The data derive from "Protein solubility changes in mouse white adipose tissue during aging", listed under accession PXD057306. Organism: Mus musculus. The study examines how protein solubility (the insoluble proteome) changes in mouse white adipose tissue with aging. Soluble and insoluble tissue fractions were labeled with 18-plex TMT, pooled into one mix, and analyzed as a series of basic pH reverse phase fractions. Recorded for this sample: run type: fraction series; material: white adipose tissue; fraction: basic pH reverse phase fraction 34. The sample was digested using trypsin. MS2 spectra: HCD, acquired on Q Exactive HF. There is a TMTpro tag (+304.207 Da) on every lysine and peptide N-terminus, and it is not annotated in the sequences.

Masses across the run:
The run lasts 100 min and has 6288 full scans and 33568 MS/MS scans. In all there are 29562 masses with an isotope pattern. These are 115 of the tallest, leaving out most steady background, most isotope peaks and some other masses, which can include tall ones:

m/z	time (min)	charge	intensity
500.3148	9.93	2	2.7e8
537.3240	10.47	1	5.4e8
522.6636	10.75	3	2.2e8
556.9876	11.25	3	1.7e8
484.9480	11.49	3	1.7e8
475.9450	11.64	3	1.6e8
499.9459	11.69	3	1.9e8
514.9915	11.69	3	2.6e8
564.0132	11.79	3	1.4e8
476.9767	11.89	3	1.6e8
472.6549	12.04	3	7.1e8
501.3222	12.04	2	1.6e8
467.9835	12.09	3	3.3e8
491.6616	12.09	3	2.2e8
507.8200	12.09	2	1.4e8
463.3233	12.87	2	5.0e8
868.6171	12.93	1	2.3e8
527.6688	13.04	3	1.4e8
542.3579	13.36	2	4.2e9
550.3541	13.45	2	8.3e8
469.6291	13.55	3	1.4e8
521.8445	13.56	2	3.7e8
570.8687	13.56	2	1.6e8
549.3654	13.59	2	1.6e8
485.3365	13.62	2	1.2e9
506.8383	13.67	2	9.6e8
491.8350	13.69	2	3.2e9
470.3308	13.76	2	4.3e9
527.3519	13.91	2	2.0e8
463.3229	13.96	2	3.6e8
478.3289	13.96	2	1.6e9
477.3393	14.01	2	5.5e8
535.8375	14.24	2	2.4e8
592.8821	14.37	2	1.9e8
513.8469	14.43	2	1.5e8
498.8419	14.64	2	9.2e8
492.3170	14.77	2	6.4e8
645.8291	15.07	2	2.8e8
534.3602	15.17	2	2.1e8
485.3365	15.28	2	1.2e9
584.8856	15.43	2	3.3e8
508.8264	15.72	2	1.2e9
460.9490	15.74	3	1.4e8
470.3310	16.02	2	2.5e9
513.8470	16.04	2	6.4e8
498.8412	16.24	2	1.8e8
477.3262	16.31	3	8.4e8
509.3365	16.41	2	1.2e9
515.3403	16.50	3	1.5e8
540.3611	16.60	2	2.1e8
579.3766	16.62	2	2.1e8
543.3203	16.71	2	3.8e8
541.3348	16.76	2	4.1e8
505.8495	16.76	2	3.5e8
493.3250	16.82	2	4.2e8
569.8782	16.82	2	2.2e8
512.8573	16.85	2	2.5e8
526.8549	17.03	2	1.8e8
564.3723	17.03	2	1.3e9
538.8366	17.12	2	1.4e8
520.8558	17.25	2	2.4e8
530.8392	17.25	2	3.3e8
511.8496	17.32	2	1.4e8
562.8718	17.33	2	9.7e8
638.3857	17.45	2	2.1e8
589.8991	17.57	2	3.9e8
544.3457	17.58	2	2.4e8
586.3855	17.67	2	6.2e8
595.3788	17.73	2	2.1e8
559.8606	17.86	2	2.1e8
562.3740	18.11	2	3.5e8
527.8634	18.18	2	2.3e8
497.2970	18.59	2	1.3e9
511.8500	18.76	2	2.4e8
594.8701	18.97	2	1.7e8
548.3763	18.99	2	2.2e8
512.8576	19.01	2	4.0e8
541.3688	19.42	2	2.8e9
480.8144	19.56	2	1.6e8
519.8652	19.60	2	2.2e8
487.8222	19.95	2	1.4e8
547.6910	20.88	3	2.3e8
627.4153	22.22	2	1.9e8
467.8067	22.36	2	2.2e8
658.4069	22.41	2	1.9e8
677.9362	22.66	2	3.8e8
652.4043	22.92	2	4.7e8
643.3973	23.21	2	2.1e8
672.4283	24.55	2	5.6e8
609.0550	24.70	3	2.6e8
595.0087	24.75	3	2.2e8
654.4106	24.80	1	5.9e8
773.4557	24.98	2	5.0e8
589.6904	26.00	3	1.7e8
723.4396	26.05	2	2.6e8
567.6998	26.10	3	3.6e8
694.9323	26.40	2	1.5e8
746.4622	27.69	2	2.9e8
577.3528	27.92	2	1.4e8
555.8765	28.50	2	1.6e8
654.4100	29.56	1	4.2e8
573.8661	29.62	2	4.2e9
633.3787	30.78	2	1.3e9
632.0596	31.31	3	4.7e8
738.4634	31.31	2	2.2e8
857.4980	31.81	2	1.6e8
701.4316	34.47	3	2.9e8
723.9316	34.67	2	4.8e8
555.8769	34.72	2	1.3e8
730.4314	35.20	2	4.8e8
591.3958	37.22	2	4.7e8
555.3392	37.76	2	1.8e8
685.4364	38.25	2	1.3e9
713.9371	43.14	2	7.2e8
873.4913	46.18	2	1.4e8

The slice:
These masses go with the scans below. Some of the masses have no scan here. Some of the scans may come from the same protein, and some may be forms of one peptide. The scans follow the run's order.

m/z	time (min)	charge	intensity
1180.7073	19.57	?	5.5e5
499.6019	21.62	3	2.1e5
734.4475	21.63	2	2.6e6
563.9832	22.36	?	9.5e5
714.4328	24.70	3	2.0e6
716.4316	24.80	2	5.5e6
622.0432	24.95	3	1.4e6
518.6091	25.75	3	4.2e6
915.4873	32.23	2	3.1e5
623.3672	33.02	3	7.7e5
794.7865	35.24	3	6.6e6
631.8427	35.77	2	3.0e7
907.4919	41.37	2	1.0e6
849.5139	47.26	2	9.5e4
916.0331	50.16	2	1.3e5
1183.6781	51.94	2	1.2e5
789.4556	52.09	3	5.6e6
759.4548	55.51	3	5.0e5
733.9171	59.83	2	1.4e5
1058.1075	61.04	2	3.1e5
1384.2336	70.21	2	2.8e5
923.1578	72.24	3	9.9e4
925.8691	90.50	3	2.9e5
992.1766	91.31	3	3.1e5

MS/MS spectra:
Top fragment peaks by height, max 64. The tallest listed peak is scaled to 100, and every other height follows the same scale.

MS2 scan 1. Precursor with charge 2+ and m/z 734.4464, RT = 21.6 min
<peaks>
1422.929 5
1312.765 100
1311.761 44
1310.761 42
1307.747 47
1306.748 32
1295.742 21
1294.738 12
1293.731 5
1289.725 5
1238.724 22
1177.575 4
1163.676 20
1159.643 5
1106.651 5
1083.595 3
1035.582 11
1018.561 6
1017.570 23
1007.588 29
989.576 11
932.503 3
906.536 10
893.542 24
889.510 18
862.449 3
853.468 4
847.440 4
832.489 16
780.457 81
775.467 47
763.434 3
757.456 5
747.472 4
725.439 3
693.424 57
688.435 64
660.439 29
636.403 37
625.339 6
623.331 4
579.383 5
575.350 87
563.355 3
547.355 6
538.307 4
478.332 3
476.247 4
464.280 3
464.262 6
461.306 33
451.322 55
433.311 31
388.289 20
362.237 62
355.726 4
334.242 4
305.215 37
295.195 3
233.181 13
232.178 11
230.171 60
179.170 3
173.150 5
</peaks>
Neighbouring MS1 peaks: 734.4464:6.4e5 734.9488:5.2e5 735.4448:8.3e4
Peaks accounted for: y1+ = 451.322 | y2+ = 579.383 | y3+ = 636.403 | y4+ = 693.424 | y5+ = 780.457 | y6+ = 893.542 | y7+ = 1007.588 | y8+ = 1106.651 | b1+ = 362.237 | b2+ = 461.306 | b3+ = 575.350 | b4+ = 688.435 | b5+ = 775.467 | b6+ = 832.489 | b7+ = 889.510 | b8+ = 1017.570 | y5-NH3+ = 763.434 | y7-H2O+ = 989.576 | b5-H2O+ = 757.456 | a1+ = 334.242 | a2+ = 433.311 | a3+ = 547.355 | a4+ = 660.439 | a5+ = 747.472 | precursor-H2O++ = 725.439 | whole tag = 305.215
Hits:
* GVNLSGGQK (0.99)
Source protein: Multidrug resistance-associated protein 1 (Abcc1, O35379)

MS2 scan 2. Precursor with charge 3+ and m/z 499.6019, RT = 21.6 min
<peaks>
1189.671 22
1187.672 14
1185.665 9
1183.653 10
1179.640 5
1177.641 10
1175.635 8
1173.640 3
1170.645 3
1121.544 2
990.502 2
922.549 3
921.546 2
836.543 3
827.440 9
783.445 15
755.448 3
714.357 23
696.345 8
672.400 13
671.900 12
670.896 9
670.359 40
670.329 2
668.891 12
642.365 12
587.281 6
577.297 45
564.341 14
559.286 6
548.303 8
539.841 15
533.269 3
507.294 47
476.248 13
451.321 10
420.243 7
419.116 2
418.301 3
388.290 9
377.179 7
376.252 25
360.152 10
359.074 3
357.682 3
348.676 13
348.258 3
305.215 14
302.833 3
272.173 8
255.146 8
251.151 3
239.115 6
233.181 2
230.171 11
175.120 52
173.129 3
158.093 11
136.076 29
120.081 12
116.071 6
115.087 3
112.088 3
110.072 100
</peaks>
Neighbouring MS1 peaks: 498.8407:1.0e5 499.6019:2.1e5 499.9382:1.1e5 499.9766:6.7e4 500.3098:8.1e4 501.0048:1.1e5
Peaks accounted for: y1+ = 175.120 | y3+ = 377.179 | y4+ = 476.248 | y5+ = 577.297 | y6+ = 714.357 | y6++ = 357.682 | y7+ = 827.440 | y8+ = 990.502 | y9+ = 1121.544 | b1+ = 376.252 | b2+ = 507.294 | b3+ = 670.359 | b4+ = 783.445 | y1-NH3+ = 158.093 | y3-NH3+ = 360.152 | y5-H2O+ = 559.286 | y6-H2O+ = 696.345 | y6-H2O++ = 348.676 | a1+ = 348.258 | a3+ = 642.365 | a4+ = 755.448 | internal HT = 239.115 | internal LH = 251.151 | H immonium = 110.072 | R-NH3 immonium = 112.088 | Y immonium = 136.076 | whole tag = 305.215
Hits:
* AMYLHTVSDR (0.99)
Source protein: Scavenger receptor class A member 5 (Scara5, Q8K299)

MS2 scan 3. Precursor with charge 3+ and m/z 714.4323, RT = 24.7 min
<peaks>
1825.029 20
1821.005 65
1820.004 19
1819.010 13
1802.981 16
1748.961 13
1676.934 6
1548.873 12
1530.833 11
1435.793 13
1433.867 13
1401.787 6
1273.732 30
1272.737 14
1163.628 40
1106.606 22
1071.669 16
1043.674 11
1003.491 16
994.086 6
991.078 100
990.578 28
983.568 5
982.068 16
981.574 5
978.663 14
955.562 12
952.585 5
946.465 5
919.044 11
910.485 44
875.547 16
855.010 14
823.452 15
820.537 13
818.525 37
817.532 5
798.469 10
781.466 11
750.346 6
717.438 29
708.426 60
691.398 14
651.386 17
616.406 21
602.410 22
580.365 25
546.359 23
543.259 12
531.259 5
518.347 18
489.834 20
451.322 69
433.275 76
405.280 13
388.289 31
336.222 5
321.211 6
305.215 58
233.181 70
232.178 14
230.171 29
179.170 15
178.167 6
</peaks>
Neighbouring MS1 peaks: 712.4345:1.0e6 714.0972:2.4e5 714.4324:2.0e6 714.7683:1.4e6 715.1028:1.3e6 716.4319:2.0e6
Peaks accounted for: y1+ = 451.322 | y2+ = 580.365 | y3+ = 708.426 | y4+ = 823.452 | y5+ = 910.485 | y7+ = 1106.606 | y8+ = 1163.628 | y9++ = 798.469 | y10++ = 855.010 | b1+ = 433.275 | b2+ = 546.359 | b3+ = 978.663 | b3++ = 489.834 | b4++ = 518.347 | b6++ = 616.406 | b8+ = 1433.867 | b8++ = 717.438 | b9++ = 781.466 | y3-NH3+ = 691.398 | a1+ = 405.280 | whole tag = 305.215
Hits:
* QLKGPVSDQEK (0.99)
Source protein: Diazepam-binding inhibitor-like 5 (Dbil5, O09035)

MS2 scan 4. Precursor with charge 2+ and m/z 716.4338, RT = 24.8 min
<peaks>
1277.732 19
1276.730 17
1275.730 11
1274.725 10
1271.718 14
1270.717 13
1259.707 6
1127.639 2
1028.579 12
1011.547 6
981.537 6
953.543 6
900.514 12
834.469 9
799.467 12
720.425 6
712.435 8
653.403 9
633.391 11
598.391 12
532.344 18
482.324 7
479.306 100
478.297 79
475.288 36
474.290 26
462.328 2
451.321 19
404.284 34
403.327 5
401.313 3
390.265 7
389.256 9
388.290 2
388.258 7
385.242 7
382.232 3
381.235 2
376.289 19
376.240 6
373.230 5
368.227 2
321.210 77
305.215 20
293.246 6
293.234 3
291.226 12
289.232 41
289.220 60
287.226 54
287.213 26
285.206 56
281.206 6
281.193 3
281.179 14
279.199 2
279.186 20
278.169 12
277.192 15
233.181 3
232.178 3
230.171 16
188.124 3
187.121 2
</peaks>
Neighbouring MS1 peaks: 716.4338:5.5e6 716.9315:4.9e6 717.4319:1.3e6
Peaks accounted for: y1+ = 451.321 | y2+ = 598.391 | y3+ = 712.435 | y4+ = 799.467 | y5+ = 900.514 | y6+ = 1028.579 | b1+ = 404.284 | b2+ = 532.344 | b3+ = 633.391 | b4+ = 720.425 | b5+ = 834.469 | b6+ = 981.537 | y6-NH3+ = 1011.547 | a1+ = 376.289 | a6+ = 953.543 | whole tag = 305.215
Hits:
* VQTSNFK (0.99)
Source protein: Utrophin (Utrn, E9Q6R7)

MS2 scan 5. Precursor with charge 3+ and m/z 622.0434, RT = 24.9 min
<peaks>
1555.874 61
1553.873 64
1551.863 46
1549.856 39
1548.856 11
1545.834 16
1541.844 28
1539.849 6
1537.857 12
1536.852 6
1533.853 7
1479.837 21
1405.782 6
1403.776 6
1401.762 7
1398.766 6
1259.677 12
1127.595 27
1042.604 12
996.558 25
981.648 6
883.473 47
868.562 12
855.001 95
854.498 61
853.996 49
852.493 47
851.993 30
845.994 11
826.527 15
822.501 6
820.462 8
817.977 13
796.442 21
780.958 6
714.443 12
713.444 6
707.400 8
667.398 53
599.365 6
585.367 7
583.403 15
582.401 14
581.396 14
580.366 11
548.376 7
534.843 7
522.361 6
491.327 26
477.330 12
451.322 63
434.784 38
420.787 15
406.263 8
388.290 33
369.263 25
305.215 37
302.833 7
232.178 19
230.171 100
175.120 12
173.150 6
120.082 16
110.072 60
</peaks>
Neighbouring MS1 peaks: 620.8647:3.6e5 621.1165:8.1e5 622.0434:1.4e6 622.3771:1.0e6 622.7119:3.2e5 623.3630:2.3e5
Peaks accounted for: y1+ = 451.322 | y2+ = 580.366 | y3+ = 667.398 | y4+ = 796.442 | y5+ = 883.473 | y6+ = 996.558 | y7+ = 1127.595 | b1++ = 369.263 | b2+ = 868.562 | b2++ = 434.784 | b3+ = 981.648 | b3++ = 491.327 | b4++ = 534.843 | b5++ = 599.365 | b7++ = 707.400 | whole tag = 305.215
Hits:
* KMLSESEK (0.99)
Source protein: Utrophin (Utrn, E9Q6R7)

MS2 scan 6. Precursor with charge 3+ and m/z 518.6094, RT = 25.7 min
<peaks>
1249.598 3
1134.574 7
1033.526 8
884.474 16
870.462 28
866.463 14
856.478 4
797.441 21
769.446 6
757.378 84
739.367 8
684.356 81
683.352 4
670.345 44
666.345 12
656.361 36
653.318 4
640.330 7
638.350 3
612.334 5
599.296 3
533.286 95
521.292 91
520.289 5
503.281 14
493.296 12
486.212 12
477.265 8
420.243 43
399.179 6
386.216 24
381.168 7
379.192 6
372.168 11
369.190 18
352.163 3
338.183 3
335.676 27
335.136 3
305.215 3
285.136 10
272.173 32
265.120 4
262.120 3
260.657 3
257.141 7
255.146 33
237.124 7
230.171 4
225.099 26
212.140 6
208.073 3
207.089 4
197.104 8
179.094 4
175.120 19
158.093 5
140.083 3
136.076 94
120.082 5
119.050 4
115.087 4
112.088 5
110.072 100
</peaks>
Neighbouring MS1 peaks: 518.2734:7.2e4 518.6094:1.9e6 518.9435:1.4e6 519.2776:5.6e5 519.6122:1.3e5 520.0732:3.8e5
Peaks accounted for: y1+ = 175.120 | y2+ = 272.173 | y3+ = 386.216 | y4+ = 533.286 | y5+ = 670.345 | y5++ = 335.676 | y6+ = 757.378 | y6++ = 379.192 | y7+ = 870.462 | y8+ = 1033.526 | y9+ = 1134.574 | b1+ = 420.243 | b2+ = 521.292 | b3+ = 684.356 | b4+ = 797.441 | b5+ = 884.474 | y1-NH3+ = 158.093 | y2-NH3+ = 255.146 | y3-NH3+ = 369.190 | y5-NH3+ = 653.318 | y6-H2O+ = 739.367 | b2-H2O+ = 503.281 | b3-H2O+ = 666.345 | b5-H2O+ = 866.463 | a2+ = 493.296 | a3+ = 656.361 | a4+ = 769.446 | a5+ = 856.478 | internal SH-CO = 197.104 | internal SH-H2O = 207.089 | internal SH = 225.099 | internal TY-CO = 237.124 | internal HF-CO = 257.141 | internal FN = 262.120 | internal TY = 265.120 | internal HF = 285.136 | internal LSH = 338.183 | internal SHF = 372.168 | internal HFN = 399.179 | internal SHFN = 486.212 | H immonium = 110.072 | R-NH3 immonium = 112.088 | F immonium = 120.082 | Y immonium = 136.076 | whole tag = 305.215
Hits:
* DTYLSHFNPR (0.99)
Source protein: Nicotinamide N-methyltransferase (Nnmt, O55239)

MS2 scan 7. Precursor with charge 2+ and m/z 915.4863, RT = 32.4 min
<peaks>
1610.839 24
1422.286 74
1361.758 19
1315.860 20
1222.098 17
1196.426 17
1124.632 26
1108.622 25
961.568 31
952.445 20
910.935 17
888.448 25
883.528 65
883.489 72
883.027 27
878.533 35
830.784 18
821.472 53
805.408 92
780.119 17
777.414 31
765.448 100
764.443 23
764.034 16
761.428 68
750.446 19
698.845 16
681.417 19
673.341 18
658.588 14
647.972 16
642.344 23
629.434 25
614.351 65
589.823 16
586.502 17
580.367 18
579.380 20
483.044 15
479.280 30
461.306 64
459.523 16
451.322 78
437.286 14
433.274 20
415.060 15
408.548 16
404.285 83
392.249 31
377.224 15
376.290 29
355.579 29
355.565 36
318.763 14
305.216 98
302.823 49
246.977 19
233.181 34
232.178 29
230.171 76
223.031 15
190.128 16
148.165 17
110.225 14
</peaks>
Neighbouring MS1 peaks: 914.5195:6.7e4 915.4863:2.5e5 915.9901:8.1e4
Peaks accounted for: y1+ = 451.322 | y2+ = 579.380 | y4+ = 765.448 | y5+ = 878.533 | b1+ = 392.249 | b2+ = 479.280 | b3+ = 642.344 | b4+ = 805.408 | b5+ = 952.445 | y6-CH4SO+ = 961.568 | y7-CH4SO+ = 1124.632 | b5-CH4SO+ = 888.448 | a3+ = 614.351 | a4+ = 777.414 | precursor-CH4SO++ = 883.489 | whole tag = 305.216
Hits:
* SSYYM[Oxidation]IGEQK (0.99)
Source protein: Nicotinamide N-methyltransferase (Nnmt, O55239)

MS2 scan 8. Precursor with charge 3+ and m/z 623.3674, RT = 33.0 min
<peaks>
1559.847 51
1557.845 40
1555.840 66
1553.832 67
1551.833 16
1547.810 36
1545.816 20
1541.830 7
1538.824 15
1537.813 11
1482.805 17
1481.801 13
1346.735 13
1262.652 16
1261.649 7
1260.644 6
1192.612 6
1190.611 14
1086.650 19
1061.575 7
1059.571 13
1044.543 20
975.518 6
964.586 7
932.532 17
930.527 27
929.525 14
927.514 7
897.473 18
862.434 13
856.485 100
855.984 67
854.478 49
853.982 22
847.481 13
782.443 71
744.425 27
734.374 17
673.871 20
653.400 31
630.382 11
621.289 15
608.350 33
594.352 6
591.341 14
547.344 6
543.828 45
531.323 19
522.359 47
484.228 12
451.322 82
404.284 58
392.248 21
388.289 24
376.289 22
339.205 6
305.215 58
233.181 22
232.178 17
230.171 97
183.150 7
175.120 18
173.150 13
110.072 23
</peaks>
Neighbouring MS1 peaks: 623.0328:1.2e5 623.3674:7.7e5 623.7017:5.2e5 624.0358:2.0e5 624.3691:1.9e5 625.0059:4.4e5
Peaks accounted for: y1+ = 451.322 | y2+ = 522.359 | y3+ = 653.400 | y4+ = 782.443 | y5+ = 897.473 | y6+ = 1044.543 | b1+ = 392.248 | b4+ = 1086.650 | b4++ = 543.828 | b5++ = 608.350 | b6+ = 1346.735 | b6++ = 673.871 | whole tag = 305.215
Hits:
* SKFDEMAK (0.99)
Source protein: High mobility group protein B3 (Hmgb3, O54879)

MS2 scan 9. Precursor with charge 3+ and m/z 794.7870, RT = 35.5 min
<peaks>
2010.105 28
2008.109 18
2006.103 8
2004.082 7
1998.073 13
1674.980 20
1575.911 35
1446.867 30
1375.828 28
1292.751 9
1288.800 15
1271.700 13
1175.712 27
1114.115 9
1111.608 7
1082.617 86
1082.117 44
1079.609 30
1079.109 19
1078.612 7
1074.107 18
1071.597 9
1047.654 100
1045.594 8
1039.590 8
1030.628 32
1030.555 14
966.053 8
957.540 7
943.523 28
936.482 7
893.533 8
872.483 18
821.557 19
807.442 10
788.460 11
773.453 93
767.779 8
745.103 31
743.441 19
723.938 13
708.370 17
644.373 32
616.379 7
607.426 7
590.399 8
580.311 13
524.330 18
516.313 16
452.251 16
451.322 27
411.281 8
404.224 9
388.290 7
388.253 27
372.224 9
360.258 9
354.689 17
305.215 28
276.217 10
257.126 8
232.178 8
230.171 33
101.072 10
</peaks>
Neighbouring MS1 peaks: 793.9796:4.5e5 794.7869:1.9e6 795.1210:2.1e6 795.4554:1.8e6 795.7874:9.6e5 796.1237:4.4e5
Peaks accounted for: y1+ = 451.322 | y2+ = 607.426 | y4+ = 821.557 | y4++ = 411.281 | y6+ = 1047.654 | y6++ = 524.330 | y7+ = 1175.712 | y8+ = 1288.800 | y9+ = 1375.828 | y10+ = 1446.867 | y10++ = 723.938 | y11+ = 1575.911 | y11++ = 788.460 | y12+ = 1674.980 | y14++ = 966.053 | y14+++ = 644.373 | b1+ = 452.251 | b2+ = 580.311 | b3+ = 708.370 | b4+ = 807.442 | b5+ = 936.482 | y2-NH3+ = 590.399 | y6-NH3+ = 1030.628 | y14-NH3++ = 957.540 | b2-CH4SO+ = 516.313 | b4-CH4SO+ = 743.441 | b5-CH4SO+ = 872.483 | b6-CH4SO+ = 943.523 | b7-CH4SO+ = 1030.555 | b9-CH4SO+ = 1271.700 | precursor-CH4SO+++ = 773.453 | Q immonium = 101.072 | whole tag = 305.215
Hits:
* M[Oxidation]QQVEASLQPETLRK (0.99)
Source protein: Serine protease inhibitor A3K (Serpina3k, P07759) (or a close relative)

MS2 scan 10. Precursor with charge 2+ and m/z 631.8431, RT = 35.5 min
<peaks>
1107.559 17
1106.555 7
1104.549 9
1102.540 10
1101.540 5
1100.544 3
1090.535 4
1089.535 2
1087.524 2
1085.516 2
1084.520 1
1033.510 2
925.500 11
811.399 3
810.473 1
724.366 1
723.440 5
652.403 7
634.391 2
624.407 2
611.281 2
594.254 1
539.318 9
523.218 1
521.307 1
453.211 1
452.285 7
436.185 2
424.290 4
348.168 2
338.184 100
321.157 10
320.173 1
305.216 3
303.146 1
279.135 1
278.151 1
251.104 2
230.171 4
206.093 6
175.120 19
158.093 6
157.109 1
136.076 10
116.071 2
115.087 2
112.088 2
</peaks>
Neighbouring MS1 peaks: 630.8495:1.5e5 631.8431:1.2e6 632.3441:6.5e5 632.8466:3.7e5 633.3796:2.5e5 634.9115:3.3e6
Peaks accounted for: y1+ = 175.120 | y2+ = 338.184 | y3+ = 453.211 | y5+ = 611.281 | y6+ = 724.366 | y7+ = 811.399 | b1+ = 452.285 | b2+ = 539.318 | b3+ = 652.403 | b4+ = 723.440 | b5+ = 810.473 | b6+ = 925.500 | y1-H2O+ = 157.109 | y1-NH3+ = 158.093 | y2-H2O+ = 320.173 | y2-NH3+ = 321.157 | y3-NH3+ = 436.185 | y4-NH3+ = 523.218 | y5-NH3+ = 594.254 | b2-H2O+ = 521.307 | b3-H2O+ = 634.391 | a1+ = 424.290 | a3+ = 624.407 | R-NH3 immonium = 112.088 | Y immonium = 136.076 | whole tag = 305.216
Hits:
* FSIASDYR (0.99)
Source protein: Serine protease inhibitor A3K (Serpina3k, P07759) (or a close relative)

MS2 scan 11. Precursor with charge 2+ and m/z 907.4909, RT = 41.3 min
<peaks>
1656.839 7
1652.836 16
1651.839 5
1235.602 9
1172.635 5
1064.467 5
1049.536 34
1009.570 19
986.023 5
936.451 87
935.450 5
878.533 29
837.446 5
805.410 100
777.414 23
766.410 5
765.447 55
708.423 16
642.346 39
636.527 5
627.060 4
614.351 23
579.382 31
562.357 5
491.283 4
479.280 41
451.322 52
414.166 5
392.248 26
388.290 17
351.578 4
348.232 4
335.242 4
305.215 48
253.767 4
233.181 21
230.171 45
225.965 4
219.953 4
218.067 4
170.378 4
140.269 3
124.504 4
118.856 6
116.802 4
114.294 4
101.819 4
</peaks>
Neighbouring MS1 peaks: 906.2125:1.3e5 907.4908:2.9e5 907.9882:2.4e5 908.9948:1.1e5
Against scan 7, the neutral mass is about 15.99 Da lighter. Shared peaks include that scan's b1+, b2+, b3+, b4+, y1+, y2+, y4+ and y5+. Moved by the same mass: scan 7's b5+ to 936.451.
Peaks accounted for: y1+ = 451.322 | y2+ = 579.382 | y3+ = 708.423 | y4+ = 765.447 | y5+ = 878.533 | y6+ = 1009.570 | y7+ = 1172.635 | b1+ = 392.248 | b2+ = 479.280 | b3+ = 642.346 | b4+ = 805.410 | b5+ = 936.451 | b6+ = 1049.536 | b8+ = 1235.602 | y2-NH3+ = 562.357 | a3+ = 614.351 | a4+ = 777.414 | internal SYY = 414.166 | whole tag = 305.215
Hits:
* SSYYMIGEQK (0.99)
Source protein: Nicotinamide N-methyltransferase (Nnmt, O55239)

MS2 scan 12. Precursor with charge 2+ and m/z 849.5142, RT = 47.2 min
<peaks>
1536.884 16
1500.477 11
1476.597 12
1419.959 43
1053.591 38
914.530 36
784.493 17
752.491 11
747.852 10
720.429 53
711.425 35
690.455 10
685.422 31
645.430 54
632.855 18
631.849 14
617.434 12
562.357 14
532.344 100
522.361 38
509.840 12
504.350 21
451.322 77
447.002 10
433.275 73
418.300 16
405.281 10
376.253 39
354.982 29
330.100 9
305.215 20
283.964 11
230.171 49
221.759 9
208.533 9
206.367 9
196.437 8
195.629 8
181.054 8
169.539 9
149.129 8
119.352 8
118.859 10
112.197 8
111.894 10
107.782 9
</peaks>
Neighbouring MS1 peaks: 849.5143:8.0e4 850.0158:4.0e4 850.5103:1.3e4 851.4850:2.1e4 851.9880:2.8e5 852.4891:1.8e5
Peaks accounted for: y1+ = 451.322 | y2+ = 522.361 | y3+ = 685.422 | y4+ = 784.493 | y7+ = 1053.591 | b1+ = 376.253 | b2+ = 433.275 | b3+ = 532.344 | b4+ = 645.430 | b7+ = 914.530 | a2+ = 405.281 | a3+ = 504.350 | a4+ = 617.434 | whole tag = 305.215
Hits:
* AGVIGPDVYAK (0.99)
Source protein: Epiplakin (Eppk1, Q8R0W0)

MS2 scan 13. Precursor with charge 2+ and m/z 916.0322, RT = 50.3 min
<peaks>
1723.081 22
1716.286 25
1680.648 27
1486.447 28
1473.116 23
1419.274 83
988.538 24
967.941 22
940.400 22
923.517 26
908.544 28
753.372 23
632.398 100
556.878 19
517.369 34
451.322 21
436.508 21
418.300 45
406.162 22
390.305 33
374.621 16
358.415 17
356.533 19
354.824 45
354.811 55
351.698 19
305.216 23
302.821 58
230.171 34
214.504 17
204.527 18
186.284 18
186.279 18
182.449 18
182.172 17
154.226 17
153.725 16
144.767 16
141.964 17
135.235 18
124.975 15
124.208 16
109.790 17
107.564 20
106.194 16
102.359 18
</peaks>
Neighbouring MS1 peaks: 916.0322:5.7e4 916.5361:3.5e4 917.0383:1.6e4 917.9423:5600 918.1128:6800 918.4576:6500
Peaks accounted for: y1+ = 451.322 | y5+ = 908.544 | b1+ = 418.300 | b2+ = 517.369 | b3+ = 632.398 | b5+ = 923.517 | a1+ = 390.305 | whole tag = 305.216
Hits:
* LVDYQSQLEK (0.60)
* anything else (0.40)
Source protein: Utrophin (Utrn, E9Q6R7), if the peptide is right

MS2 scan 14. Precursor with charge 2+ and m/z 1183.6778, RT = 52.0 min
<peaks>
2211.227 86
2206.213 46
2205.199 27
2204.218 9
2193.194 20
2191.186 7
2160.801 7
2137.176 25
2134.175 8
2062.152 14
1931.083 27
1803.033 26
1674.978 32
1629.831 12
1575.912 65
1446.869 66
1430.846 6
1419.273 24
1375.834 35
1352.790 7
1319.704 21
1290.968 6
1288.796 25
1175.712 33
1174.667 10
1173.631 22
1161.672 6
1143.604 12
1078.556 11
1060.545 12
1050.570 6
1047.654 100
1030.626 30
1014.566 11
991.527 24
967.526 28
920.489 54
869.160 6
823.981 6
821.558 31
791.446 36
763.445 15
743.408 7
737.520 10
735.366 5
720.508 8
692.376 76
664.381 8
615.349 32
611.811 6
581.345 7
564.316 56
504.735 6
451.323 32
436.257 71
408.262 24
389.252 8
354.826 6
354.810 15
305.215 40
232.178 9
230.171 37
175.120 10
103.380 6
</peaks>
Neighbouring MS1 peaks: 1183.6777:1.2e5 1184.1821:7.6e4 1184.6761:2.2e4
Relative to scan 9, the neutral mass is about 16.00 Da lighter. The peaks in common include scan 9's y4+, y6+, y7+, y8+, y9+, y10+, y11+ and y12+. Shifted by that mass: scan 9's b1+ to 436.257, b2+ to 564.316, b3+ to 692.376, b4+ to 791.446, b5+ to 920.489.
Peaks accounted for: y1+ = 451.323 | y3+ = 720.508 | y4+ = 821.558 | y6+ = 1047.654 | y7+ = 1175.712 | y8+ = 1288.796 | y9+ = 1375.834 | y10+ = 1446.869 | y11+ = 1575.912 | y12+ = 1674.978 | y13+ = 1803.033 | y14+ = 1931.083 | b1+ = 436.257 | b2+ = 564.316 | b3+ = 692.376 | b4+ = 791.446 | b5+ = 920.489 | b6+ = 991.527 | b7+ = 1078.556 | b9+ = 1319.704 | y6-NH3+ = 1030.626 | b7-H2O+ = 1060.545 | b8-H2O+ = 1173.631 | b12-NH3+ = 1629.831 | a1+ = 408.262 | a3+ = 664.381 | a4+ = 763.445 | a7+ = 1050.570 | precursor-H2O++ = 1174.667 | whole tag = 305.215
Hits:
* MQQVEASLQPETLRK (0.99)
Source protein: Serine protease inhibitor A3K (Serpina3k, P07759) (or a close relative)

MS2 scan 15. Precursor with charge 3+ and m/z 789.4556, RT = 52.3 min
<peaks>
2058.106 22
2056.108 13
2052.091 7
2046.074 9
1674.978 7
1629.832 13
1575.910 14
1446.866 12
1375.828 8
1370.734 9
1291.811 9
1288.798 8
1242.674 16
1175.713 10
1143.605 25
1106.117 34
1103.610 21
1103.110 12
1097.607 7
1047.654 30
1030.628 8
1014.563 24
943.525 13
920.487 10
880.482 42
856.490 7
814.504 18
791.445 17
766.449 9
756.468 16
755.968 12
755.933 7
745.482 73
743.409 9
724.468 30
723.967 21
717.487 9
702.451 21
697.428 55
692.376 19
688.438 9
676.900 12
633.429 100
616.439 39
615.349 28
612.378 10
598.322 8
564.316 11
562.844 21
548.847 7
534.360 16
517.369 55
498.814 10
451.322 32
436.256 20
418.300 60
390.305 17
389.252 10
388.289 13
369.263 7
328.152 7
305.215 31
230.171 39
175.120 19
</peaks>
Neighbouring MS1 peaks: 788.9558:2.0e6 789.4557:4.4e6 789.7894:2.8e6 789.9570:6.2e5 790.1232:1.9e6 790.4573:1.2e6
Same neutral mass as scan 14, in a different charge state and at about the same time. Recurring here: scan 14's y1+, y6+, y7+, y8+, y9+, y10+, y11+ and y12+.
Peaks accounted for: y1+ = 451.322 | y6+ = 1047.654 | y7+ = 1175.713 | y8+ = 1288.798 | y9+ = 1375.828 | y10+ = 1446.866 | y11+ = 1575.910 | y12+ = 1674.978 | b1+ = 436.256 | b2+ = 564.316 | b3+ = 692.376 | b4+ = 791.445 | b5+ = 920.487 | y6-NH3+ = 1030.628 | b12-NH3+ = 1629.832 | whole tag = 305.215
Hits:
* MQQVEASLQPETLRK (0.99)
Source protein: Serine protease inhibitor A3K (Serpina3k, P07759) (or a close relative)

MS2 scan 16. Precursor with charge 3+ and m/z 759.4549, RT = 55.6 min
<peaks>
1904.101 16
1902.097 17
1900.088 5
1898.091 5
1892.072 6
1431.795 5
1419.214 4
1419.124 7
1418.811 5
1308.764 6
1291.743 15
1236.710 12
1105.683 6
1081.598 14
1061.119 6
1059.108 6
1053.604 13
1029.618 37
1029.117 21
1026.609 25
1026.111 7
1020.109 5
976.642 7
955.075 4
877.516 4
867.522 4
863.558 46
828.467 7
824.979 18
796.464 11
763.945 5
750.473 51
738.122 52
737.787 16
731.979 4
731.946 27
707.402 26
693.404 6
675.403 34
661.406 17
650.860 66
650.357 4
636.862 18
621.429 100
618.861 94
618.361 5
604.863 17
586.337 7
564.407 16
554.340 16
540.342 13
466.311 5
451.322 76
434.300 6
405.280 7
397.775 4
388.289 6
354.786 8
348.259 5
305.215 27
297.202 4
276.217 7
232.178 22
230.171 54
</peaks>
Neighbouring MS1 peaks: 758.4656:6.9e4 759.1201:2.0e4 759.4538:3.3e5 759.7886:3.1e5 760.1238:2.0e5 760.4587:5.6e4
Peaks accounted for: y1+ = 451.322 | y2+ = 564.407 | y3+ = 621.429 | y4+ = 750.473 | y5+ = 863.558 | y6+ = 976.642 | y7+ = 1105.683 | b2++ = 397.775 | b5++ = 586.337 | b6++ = 650.860 | b7++ = 707.402 | b8++ = 763.945 | b9++ = 828.467 | y1-NH3+ = 434.300 | y10-CH4SO+ = 1418.811 | y11-NH3+ = 1898.091 | b6-CH4SO+ = 1236.710 | precursor-CH4SO+++ = 738.122 | whole tag = 305.215
Hits:
* GKTM[Oxidation]EEILEGLK (0.99)
Source protein: Serine protease inhibitor A3K (Serpina3k, P07759)

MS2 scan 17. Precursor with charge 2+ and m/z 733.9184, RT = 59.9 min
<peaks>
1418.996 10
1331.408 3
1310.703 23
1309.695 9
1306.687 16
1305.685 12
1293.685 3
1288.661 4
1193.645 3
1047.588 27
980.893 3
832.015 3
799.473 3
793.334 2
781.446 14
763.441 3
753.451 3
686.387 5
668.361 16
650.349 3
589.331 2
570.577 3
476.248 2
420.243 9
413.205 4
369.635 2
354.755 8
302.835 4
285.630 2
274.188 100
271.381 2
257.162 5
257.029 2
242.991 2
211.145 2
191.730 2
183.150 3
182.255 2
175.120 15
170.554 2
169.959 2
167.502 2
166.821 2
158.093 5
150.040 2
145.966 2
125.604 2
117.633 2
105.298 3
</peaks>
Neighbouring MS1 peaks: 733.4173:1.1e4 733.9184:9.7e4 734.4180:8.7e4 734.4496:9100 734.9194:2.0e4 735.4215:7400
Peaks accounted for: y1+ = 175.120 | y2+ = 274.188 | y4+ = 476.248 | y5+ = 589.331 | y6+ = 686.387 | y7+ = 799.473 | y9+ = 1047.588 | b1+ = 420.243 | b3+ = 668.361 | b4+ = 781.446 | b8+ = 1193.645 | y1-NH3+ = 158.093 | y2-NH3+ = 257.162 | b3-H2O+ = 650.349 | b4-H2O+ = 763.441 | a4+ = 753.451 | internal LP-CO = 183.150 | internal LP = 211.145 | internal PISD = 413.205
Hits:
* DFTLPISDVR (0.99)
Source protein: Monofunctional C1-tetrahydrofolate synthase, mitochondrial (Mthfd1l, Q3V3R1)

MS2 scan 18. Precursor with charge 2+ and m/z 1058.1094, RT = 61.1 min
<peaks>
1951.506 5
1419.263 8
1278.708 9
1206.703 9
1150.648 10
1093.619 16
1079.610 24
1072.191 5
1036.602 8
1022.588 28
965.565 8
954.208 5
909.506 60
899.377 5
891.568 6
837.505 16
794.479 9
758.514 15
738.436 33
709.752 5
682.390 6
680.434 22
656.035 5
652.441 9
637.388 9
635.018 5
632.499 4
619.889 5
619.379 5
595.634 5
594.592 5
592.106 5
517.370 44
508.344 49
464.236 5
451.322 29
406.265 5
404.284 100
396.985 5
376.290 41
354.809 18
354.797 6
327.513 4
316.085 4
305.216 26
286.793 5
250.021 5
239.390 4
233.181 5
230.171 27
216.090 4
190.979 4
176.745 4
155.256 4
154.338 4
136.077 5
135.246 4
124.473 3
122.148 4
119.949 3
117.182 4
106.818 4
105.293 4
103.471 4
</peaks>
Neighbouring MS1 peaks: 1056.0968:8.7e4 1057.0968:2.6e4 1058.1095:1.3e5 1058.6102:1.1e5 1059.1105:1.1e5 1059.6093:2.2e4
Peaks accounted for: y1+ = 451.322 | y2+ = 508.344 | y3+ = 637.388 | y4+ = 738.436 | y5+ = 837.505 | y6+ = 965.565 | y7+ = 1036.602 | y8+ = 1093.619 | y9+ = 1206.703 | b1+ = 404.284 | b2+ = 517.370 | b3+ = 680.434 | b4+ = 794.479 | b5+ = 909.506 | b6+ = 1022.588 | b7+ = 1079.610 | b8+ = 1150.648 | b9+ = 1278.708 | y3-H2O+ = 619.379 | a1+ = 376.290 | a3+ = 652.441 | Y immonium = 136.077 | whole tag = 305.216
Hits:
* VLYNDLGAQVTEGK (0.99)
Source protein: Utrophin (Utrn, E9Q6R7)

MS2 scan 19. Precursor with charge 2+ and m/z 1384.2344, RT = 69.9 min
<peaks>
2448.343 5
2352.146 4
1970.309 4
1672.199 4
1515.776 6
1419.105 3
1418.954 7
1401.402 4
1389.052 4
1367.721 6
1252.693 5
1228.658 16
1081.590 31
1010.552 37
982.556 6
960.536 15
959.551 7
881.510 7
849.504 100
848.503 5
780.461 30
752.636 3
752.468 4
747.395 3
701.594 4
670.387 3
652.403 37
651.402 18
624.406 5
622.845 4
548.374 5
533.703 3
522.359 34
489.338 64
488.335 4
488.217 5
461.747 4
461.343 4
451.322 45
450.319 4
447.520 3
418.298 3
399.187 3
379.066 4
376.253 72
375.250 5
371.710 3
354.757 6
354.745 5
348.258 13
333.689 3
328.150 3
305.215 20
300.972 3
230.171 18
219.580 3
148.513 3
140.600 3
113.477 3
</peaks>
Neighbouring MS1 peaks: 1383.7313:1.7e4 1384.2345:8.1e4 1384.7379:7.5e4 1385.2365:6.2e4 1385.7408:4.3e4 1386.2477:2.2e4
Peaks accounted for: y1+ = 451.322 | y2+ = 522.359 | y3+ = 651.402 | y5+ = 849.504 | y8+ = 1252.693 | y9+ = 1367.721 | b1+ = 376.253 | b2+ = 489.338 | b3+ = 652.403 | b4+ = 780.461 | b5+ = 881.510 | b6+ = 1010.552 | b7+ = 1081.590 | b8+ = 1228.658 | b11+ = 1515.776 | y6-H2O+ = 959.551 | y6-NH3+ = 960.536 | a1+ = 348.258 | a2+ = 461.343 | a3+ = 624.406 | a4+ = 752.468 | a6+ = 982.556 | internal PTE = 328.150 | internal PTEA = 399.187 | whole tag = 305.215
Hits:
* ALYQTEAFTADFQQPTEAK (0.99)
Source protein: Serine protease inhibitor A3K (Serpina3k, P07759)

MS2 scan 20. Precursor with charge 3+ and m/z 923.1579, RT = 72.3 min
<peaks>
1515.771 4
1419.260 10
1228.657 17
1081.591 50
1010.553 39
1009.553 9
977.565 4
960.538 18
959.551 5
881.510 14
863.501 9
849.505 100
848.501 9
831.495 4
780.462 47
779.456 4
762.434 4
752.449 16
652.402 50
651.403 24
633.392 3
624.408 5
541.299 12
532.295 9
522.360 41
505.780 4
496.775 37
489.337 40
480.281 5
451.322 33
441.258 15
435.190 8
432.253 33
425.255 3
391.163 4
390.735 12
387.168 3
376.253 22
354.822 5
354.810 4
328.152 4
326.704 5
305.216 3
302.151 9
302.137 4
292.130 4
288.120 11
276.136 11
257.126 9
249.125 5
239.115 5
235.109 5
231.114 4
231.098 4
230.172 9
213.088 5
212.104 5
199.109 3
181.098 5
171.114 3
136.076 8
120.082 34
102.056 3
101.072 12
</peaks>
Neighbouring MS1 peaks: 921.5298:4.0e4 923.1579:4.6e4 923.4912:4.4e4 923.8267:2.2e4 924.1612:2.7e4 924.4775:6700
The same neutral mass as scan 19, at another charge, but 2 min later. Recurring here: scan 19's b6+, b7+, b8+, b11+, y1+, y2+, y3+ and y5+.
Peaks accounted for: y1+ = 451.322 | y2+ = 522.360 | y3+ = 651.403 | y4+ = 752.449 | y5+ = 849.505 | y5++ = 425.255 | y6+ = 977.565 | b1+ = 376.253 | b2+ = 489.337 | b3+ = 652.402 | b4+ = 780.462 | b5+ = 881.510 | b6+ = 1010.553 | b7+ = 1081.591 | b8+ = 1228.657 | b11+ = 1515.771 | y3-H2O+ = 633.392 | y5-H2O+ = 831.495 | y6-H2O+ = 959.551 | y6-NH3+ = 960.538 | y6-H2O++ = 480.281 | b5-H2O+ = 863.501 | a3+ = 624.408 | internal PT-CO = 171.114 | internal PT-H2O = 181.098 | internal PT = 199.109 | internal TE-H2O = 213.088 | internal TE = 231.098 | internal FT-H2O = 231.114 | internal FT = 249.125 | internal QQ = 257.126 | internal FQ = 276.136 | internal TAD = 288.120 | internal YQ = 292.130 | internal TEA = 302.137 | internal PTE = 328.152 | internal DFQ = 391.163 | internal FTAD = 435.190 | Q immonium = 101.072 | E immonium = 102.056 | F immonium = 120.082 | Y immonium = 136.076 | whole tag = 305.216
Hits:
* ALYQTEAFTADFQQPTEAK (0.99)
Source protein: Serine protease inhibitor A3K (Serpina3k, P07759)

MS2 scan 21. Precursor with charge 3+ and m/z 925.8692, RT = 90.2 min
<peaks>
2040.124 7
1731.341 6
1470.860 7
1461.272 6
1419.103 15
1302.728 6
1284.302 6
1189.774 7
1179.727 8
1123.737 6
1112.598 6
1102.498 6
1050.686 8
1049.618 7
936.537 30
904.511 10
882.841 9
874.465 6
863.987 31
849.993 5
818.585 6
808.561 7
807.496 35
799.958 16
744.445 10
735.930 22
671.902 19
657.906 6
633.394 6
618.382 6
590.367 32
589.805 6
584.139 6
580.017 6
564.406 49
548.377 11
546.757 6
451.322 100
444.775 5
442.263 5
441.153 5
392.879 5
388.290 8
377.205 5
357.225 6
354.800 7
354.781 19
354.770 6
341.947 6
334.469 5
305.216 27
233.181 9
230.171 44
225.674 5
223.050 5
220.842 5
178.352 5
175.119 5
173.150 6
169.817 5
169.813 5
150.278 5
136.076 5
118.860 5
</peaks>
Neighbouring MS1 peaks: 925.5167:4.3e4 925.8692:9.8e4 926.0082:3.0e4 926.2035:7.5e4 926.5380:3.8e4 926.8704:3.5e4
Peaks accounted for: y1+ = 451.322 | y2+ = 564.406 | y4+ = 807.496 | y5+ = 936.537 | y6+ = 1049.618 | b2+ = 808.561 | b4+ = 1050.686 | b5+ = 1179.727 | b5++ = 590.367 | b6++ = 671.902 | b7+ = 1470.860 | b7++ = 735.930 | b8++ = 799.958 | b9++ = 863.987 | Y immonium = 136.076 | whole tag = 305.216
Hits:
* KALEEYQQQLENELK (0.99)
Source protein: Utrophin (Utrn, E9Q6R7)

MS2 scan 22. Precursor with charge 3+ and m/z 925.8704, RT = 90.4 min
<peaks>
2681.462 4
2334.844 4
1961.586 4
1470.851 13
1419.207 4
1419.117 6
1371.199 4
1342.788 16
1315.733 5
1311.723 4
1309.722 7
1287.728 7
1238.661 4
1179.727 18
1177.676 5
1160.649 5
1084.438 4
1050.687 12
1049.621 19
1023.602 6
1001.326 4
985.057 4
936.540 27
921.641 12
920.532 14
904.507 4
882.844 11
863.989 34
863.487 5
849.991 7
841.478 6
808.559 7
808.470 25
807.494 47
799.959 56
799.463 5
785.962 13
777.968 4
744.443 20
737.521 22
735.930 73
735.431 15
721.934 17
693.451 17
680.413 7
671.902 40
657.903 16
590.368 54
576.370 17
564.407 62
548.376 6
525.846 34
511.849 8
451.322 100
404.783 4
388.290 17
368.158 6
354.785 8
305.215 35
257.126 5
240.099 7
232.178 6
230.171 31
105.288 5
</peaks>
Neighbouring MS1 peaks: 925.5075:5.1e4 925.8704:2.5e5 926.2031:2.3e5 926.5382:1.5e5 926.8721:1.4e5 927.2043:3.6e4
The same precursor as scan 21 and at about the same time. Recurring here: scan 21's b7++, b8++, b9++, y1+, y2+, y4+, y5+ and y6+.
Peaks accounted for: y1+ = 451.322 | y2+ = 564.407 | y3+ = 693.451 | y4+ = 807.494 | y5+ = 936.540 | y6+ = 1049.621 | y7+ = 1177.676 | b1+ = 737.521 | b2+ = 808.559 | b2++ = 404.783 | b3+ = 921.641 | b4+ = 1050.687 | b4++ = 525.846 | b5+ = 1179.727 | b5++ = 590.368 | b6+ = 1342.788 | b6++ = 671.902 | b7+ = 1470.851 | b7++ = 735.930 | b8++ = 799.959 | b9++ = 863.989 | b10++ = 920.532 | b11++ = 985.057 | y7-NH3+ = 1160.649 | y8-H2O+ = 1287.728 | internal QQ = 257.126 | whole tag = 305.215
Hits:
* KALEEYQQQLENELK (0.99)
Source protein: Utrophin (Utrn, E9Q6R7)

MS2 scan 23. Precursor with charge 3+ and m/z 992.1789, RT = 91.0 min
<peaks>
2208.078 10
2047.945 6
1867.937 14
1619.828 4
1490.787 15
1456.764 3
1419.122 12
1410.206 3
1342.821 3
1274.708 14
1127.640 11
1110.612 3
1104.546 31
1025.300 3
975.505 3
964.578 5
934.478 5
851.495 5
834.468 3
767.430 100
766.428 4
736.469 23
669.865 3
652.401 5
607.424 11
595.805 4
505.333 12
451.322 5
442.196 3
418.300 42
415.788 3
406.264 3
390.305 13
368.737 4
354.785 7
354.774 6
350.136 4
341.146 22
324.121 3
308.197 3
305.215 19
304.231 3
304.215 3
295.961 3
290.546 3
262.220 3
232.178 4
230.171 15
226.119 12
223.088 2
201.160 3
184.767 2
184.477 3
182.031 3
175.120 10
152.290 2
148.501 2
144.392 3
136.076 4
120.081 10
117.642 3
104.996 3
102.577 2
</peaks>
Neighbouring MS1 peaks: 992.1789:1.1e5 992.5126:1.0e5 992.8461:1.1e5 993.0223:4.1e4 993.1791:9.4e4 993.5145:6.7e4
Peaks accounted for: y1+ = 175.120 | y2+ = 607.424 | y2++ = 304.215 | y3+ = 736.469 | y3++ = 368.737 | y4+ = 851.495 | y5+ = 964.578 | y6+ = 1127.640 | y7+ = 1274.708 | y9+ = 1490.787 | y10+ = 1619.828 | y12+ = 1867.937 | y12++ = 934.478 | y15+ = 2208.078 | y15++ = 1104.546 | b1+ = 418.300 | b2+ = 505.333 | b3+ = 652.401 | b4+ = 767.430 | y4-NH3+ = 834.468 | y6-NH3+ = 1110.612 | b6-NH3+ = 975.505 | a1+ = 390.305 | internal PQ = 226.119 | internal DPQ = 341.146 | internal SFD = 350.136 | internal PQDT = 442.196 | F immonium = 120.081 | Y immonium = 136.076 | whole tag = 305.215
Hits:
* ISFDPQDTFESEFYLDEKR (0.99)
Source protein: Serine protease inhibitor A3K (Serpina3k, P07759) (or a close relative)

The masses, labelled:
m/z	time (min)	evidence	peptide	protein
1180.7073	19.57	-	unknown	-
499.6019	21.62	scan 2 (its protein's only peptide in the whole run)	AMYLHTVSDR	Scara5 (rests on one peptide)
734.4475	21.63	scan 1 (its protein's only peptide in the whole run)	GVNLSGGQK	Abcc1 (rests on one peptide)
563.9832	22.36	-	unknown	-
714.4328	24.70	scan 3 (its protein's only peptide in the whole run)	QLKGPVSDQEK	Dbil5 (rests on one peptide)
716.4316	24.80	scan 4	VQTSNFK	Utrn
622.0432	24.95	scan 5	KMLSESEK	Utrn
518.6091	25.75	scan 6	DTYLSHFNPR	Nnmt
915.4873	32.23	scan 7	SSYYM[Oxidation]IGEQK	Nnmt
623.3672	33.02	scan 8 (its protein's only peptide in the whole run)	SKFDEMAK	Hmgb3 (rests on one peptide)
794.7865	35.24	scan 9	M[Oxidation]QQVEASLQPETLRK	Serpina3k (or a close relative)
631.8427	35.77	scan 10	FSIASDYR	Serpina3k (or a close relative)
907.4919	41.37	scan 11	SSYYMIGEQK	Nnmt
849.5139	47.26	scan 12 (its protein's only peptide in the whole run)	AGVIGPDVYAK	Eppk1 (rests on one peptide)
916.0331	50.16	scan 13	LVDYQSQLEK (uncertain)	Utrn, if the peptide is right
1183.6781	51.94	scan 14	MQQVEASLQPETLRK	Serpina3k (or a close relative)
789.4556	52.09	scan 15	MQQVEASLQPETLRK	Serpina3k (or a close relative)
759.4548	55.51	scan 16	GKTM[Oxidation]EEILEGLK	Serpina3k
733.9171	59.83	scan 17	DFTLPISDVR	Mthfd1l
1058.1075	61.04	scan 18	VLYNDLGAQVTEGK	Utrn
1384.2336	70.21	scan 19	ALYQTEAFTADFQQPTEAK	Serpina3k
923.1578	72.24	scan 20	ALYQTEAFTADFQQPTEAK	Serpina3k
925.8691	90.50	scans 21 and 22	KALEEYQQQLENELK	Utrn
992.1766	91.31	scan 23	ISFDPQDTFESEFYLDEKR	Serpina3k (or a close relative)

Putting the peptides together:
- Scans 4, 5, 18, 21 and 22: 4 peptides of Utrophin (Utrn, E9Q6R7). These scans cover residues 555-561, 891-905, 921-928 and 1523-1536 of its 3430 residues. Scan 13 may belong here too.
- Scans 6, 7 and 11: 2 peptides of Nicotinamide N-methyltransferase (Nnmt, O55239). These scans cover residues 9-18 and 201-210 of its 264 residues.
- Scans 9, 10, 14, 15, 16, 19, 20 and 23: 5 peptides of Serine protease inhibitor A3K (Serpina3k, P07759). These scans cover residues 92-103, 158-176, 218-236, 283-297 and 315-322 of its 418 residues. 3 of the peptides could also come from a close relative.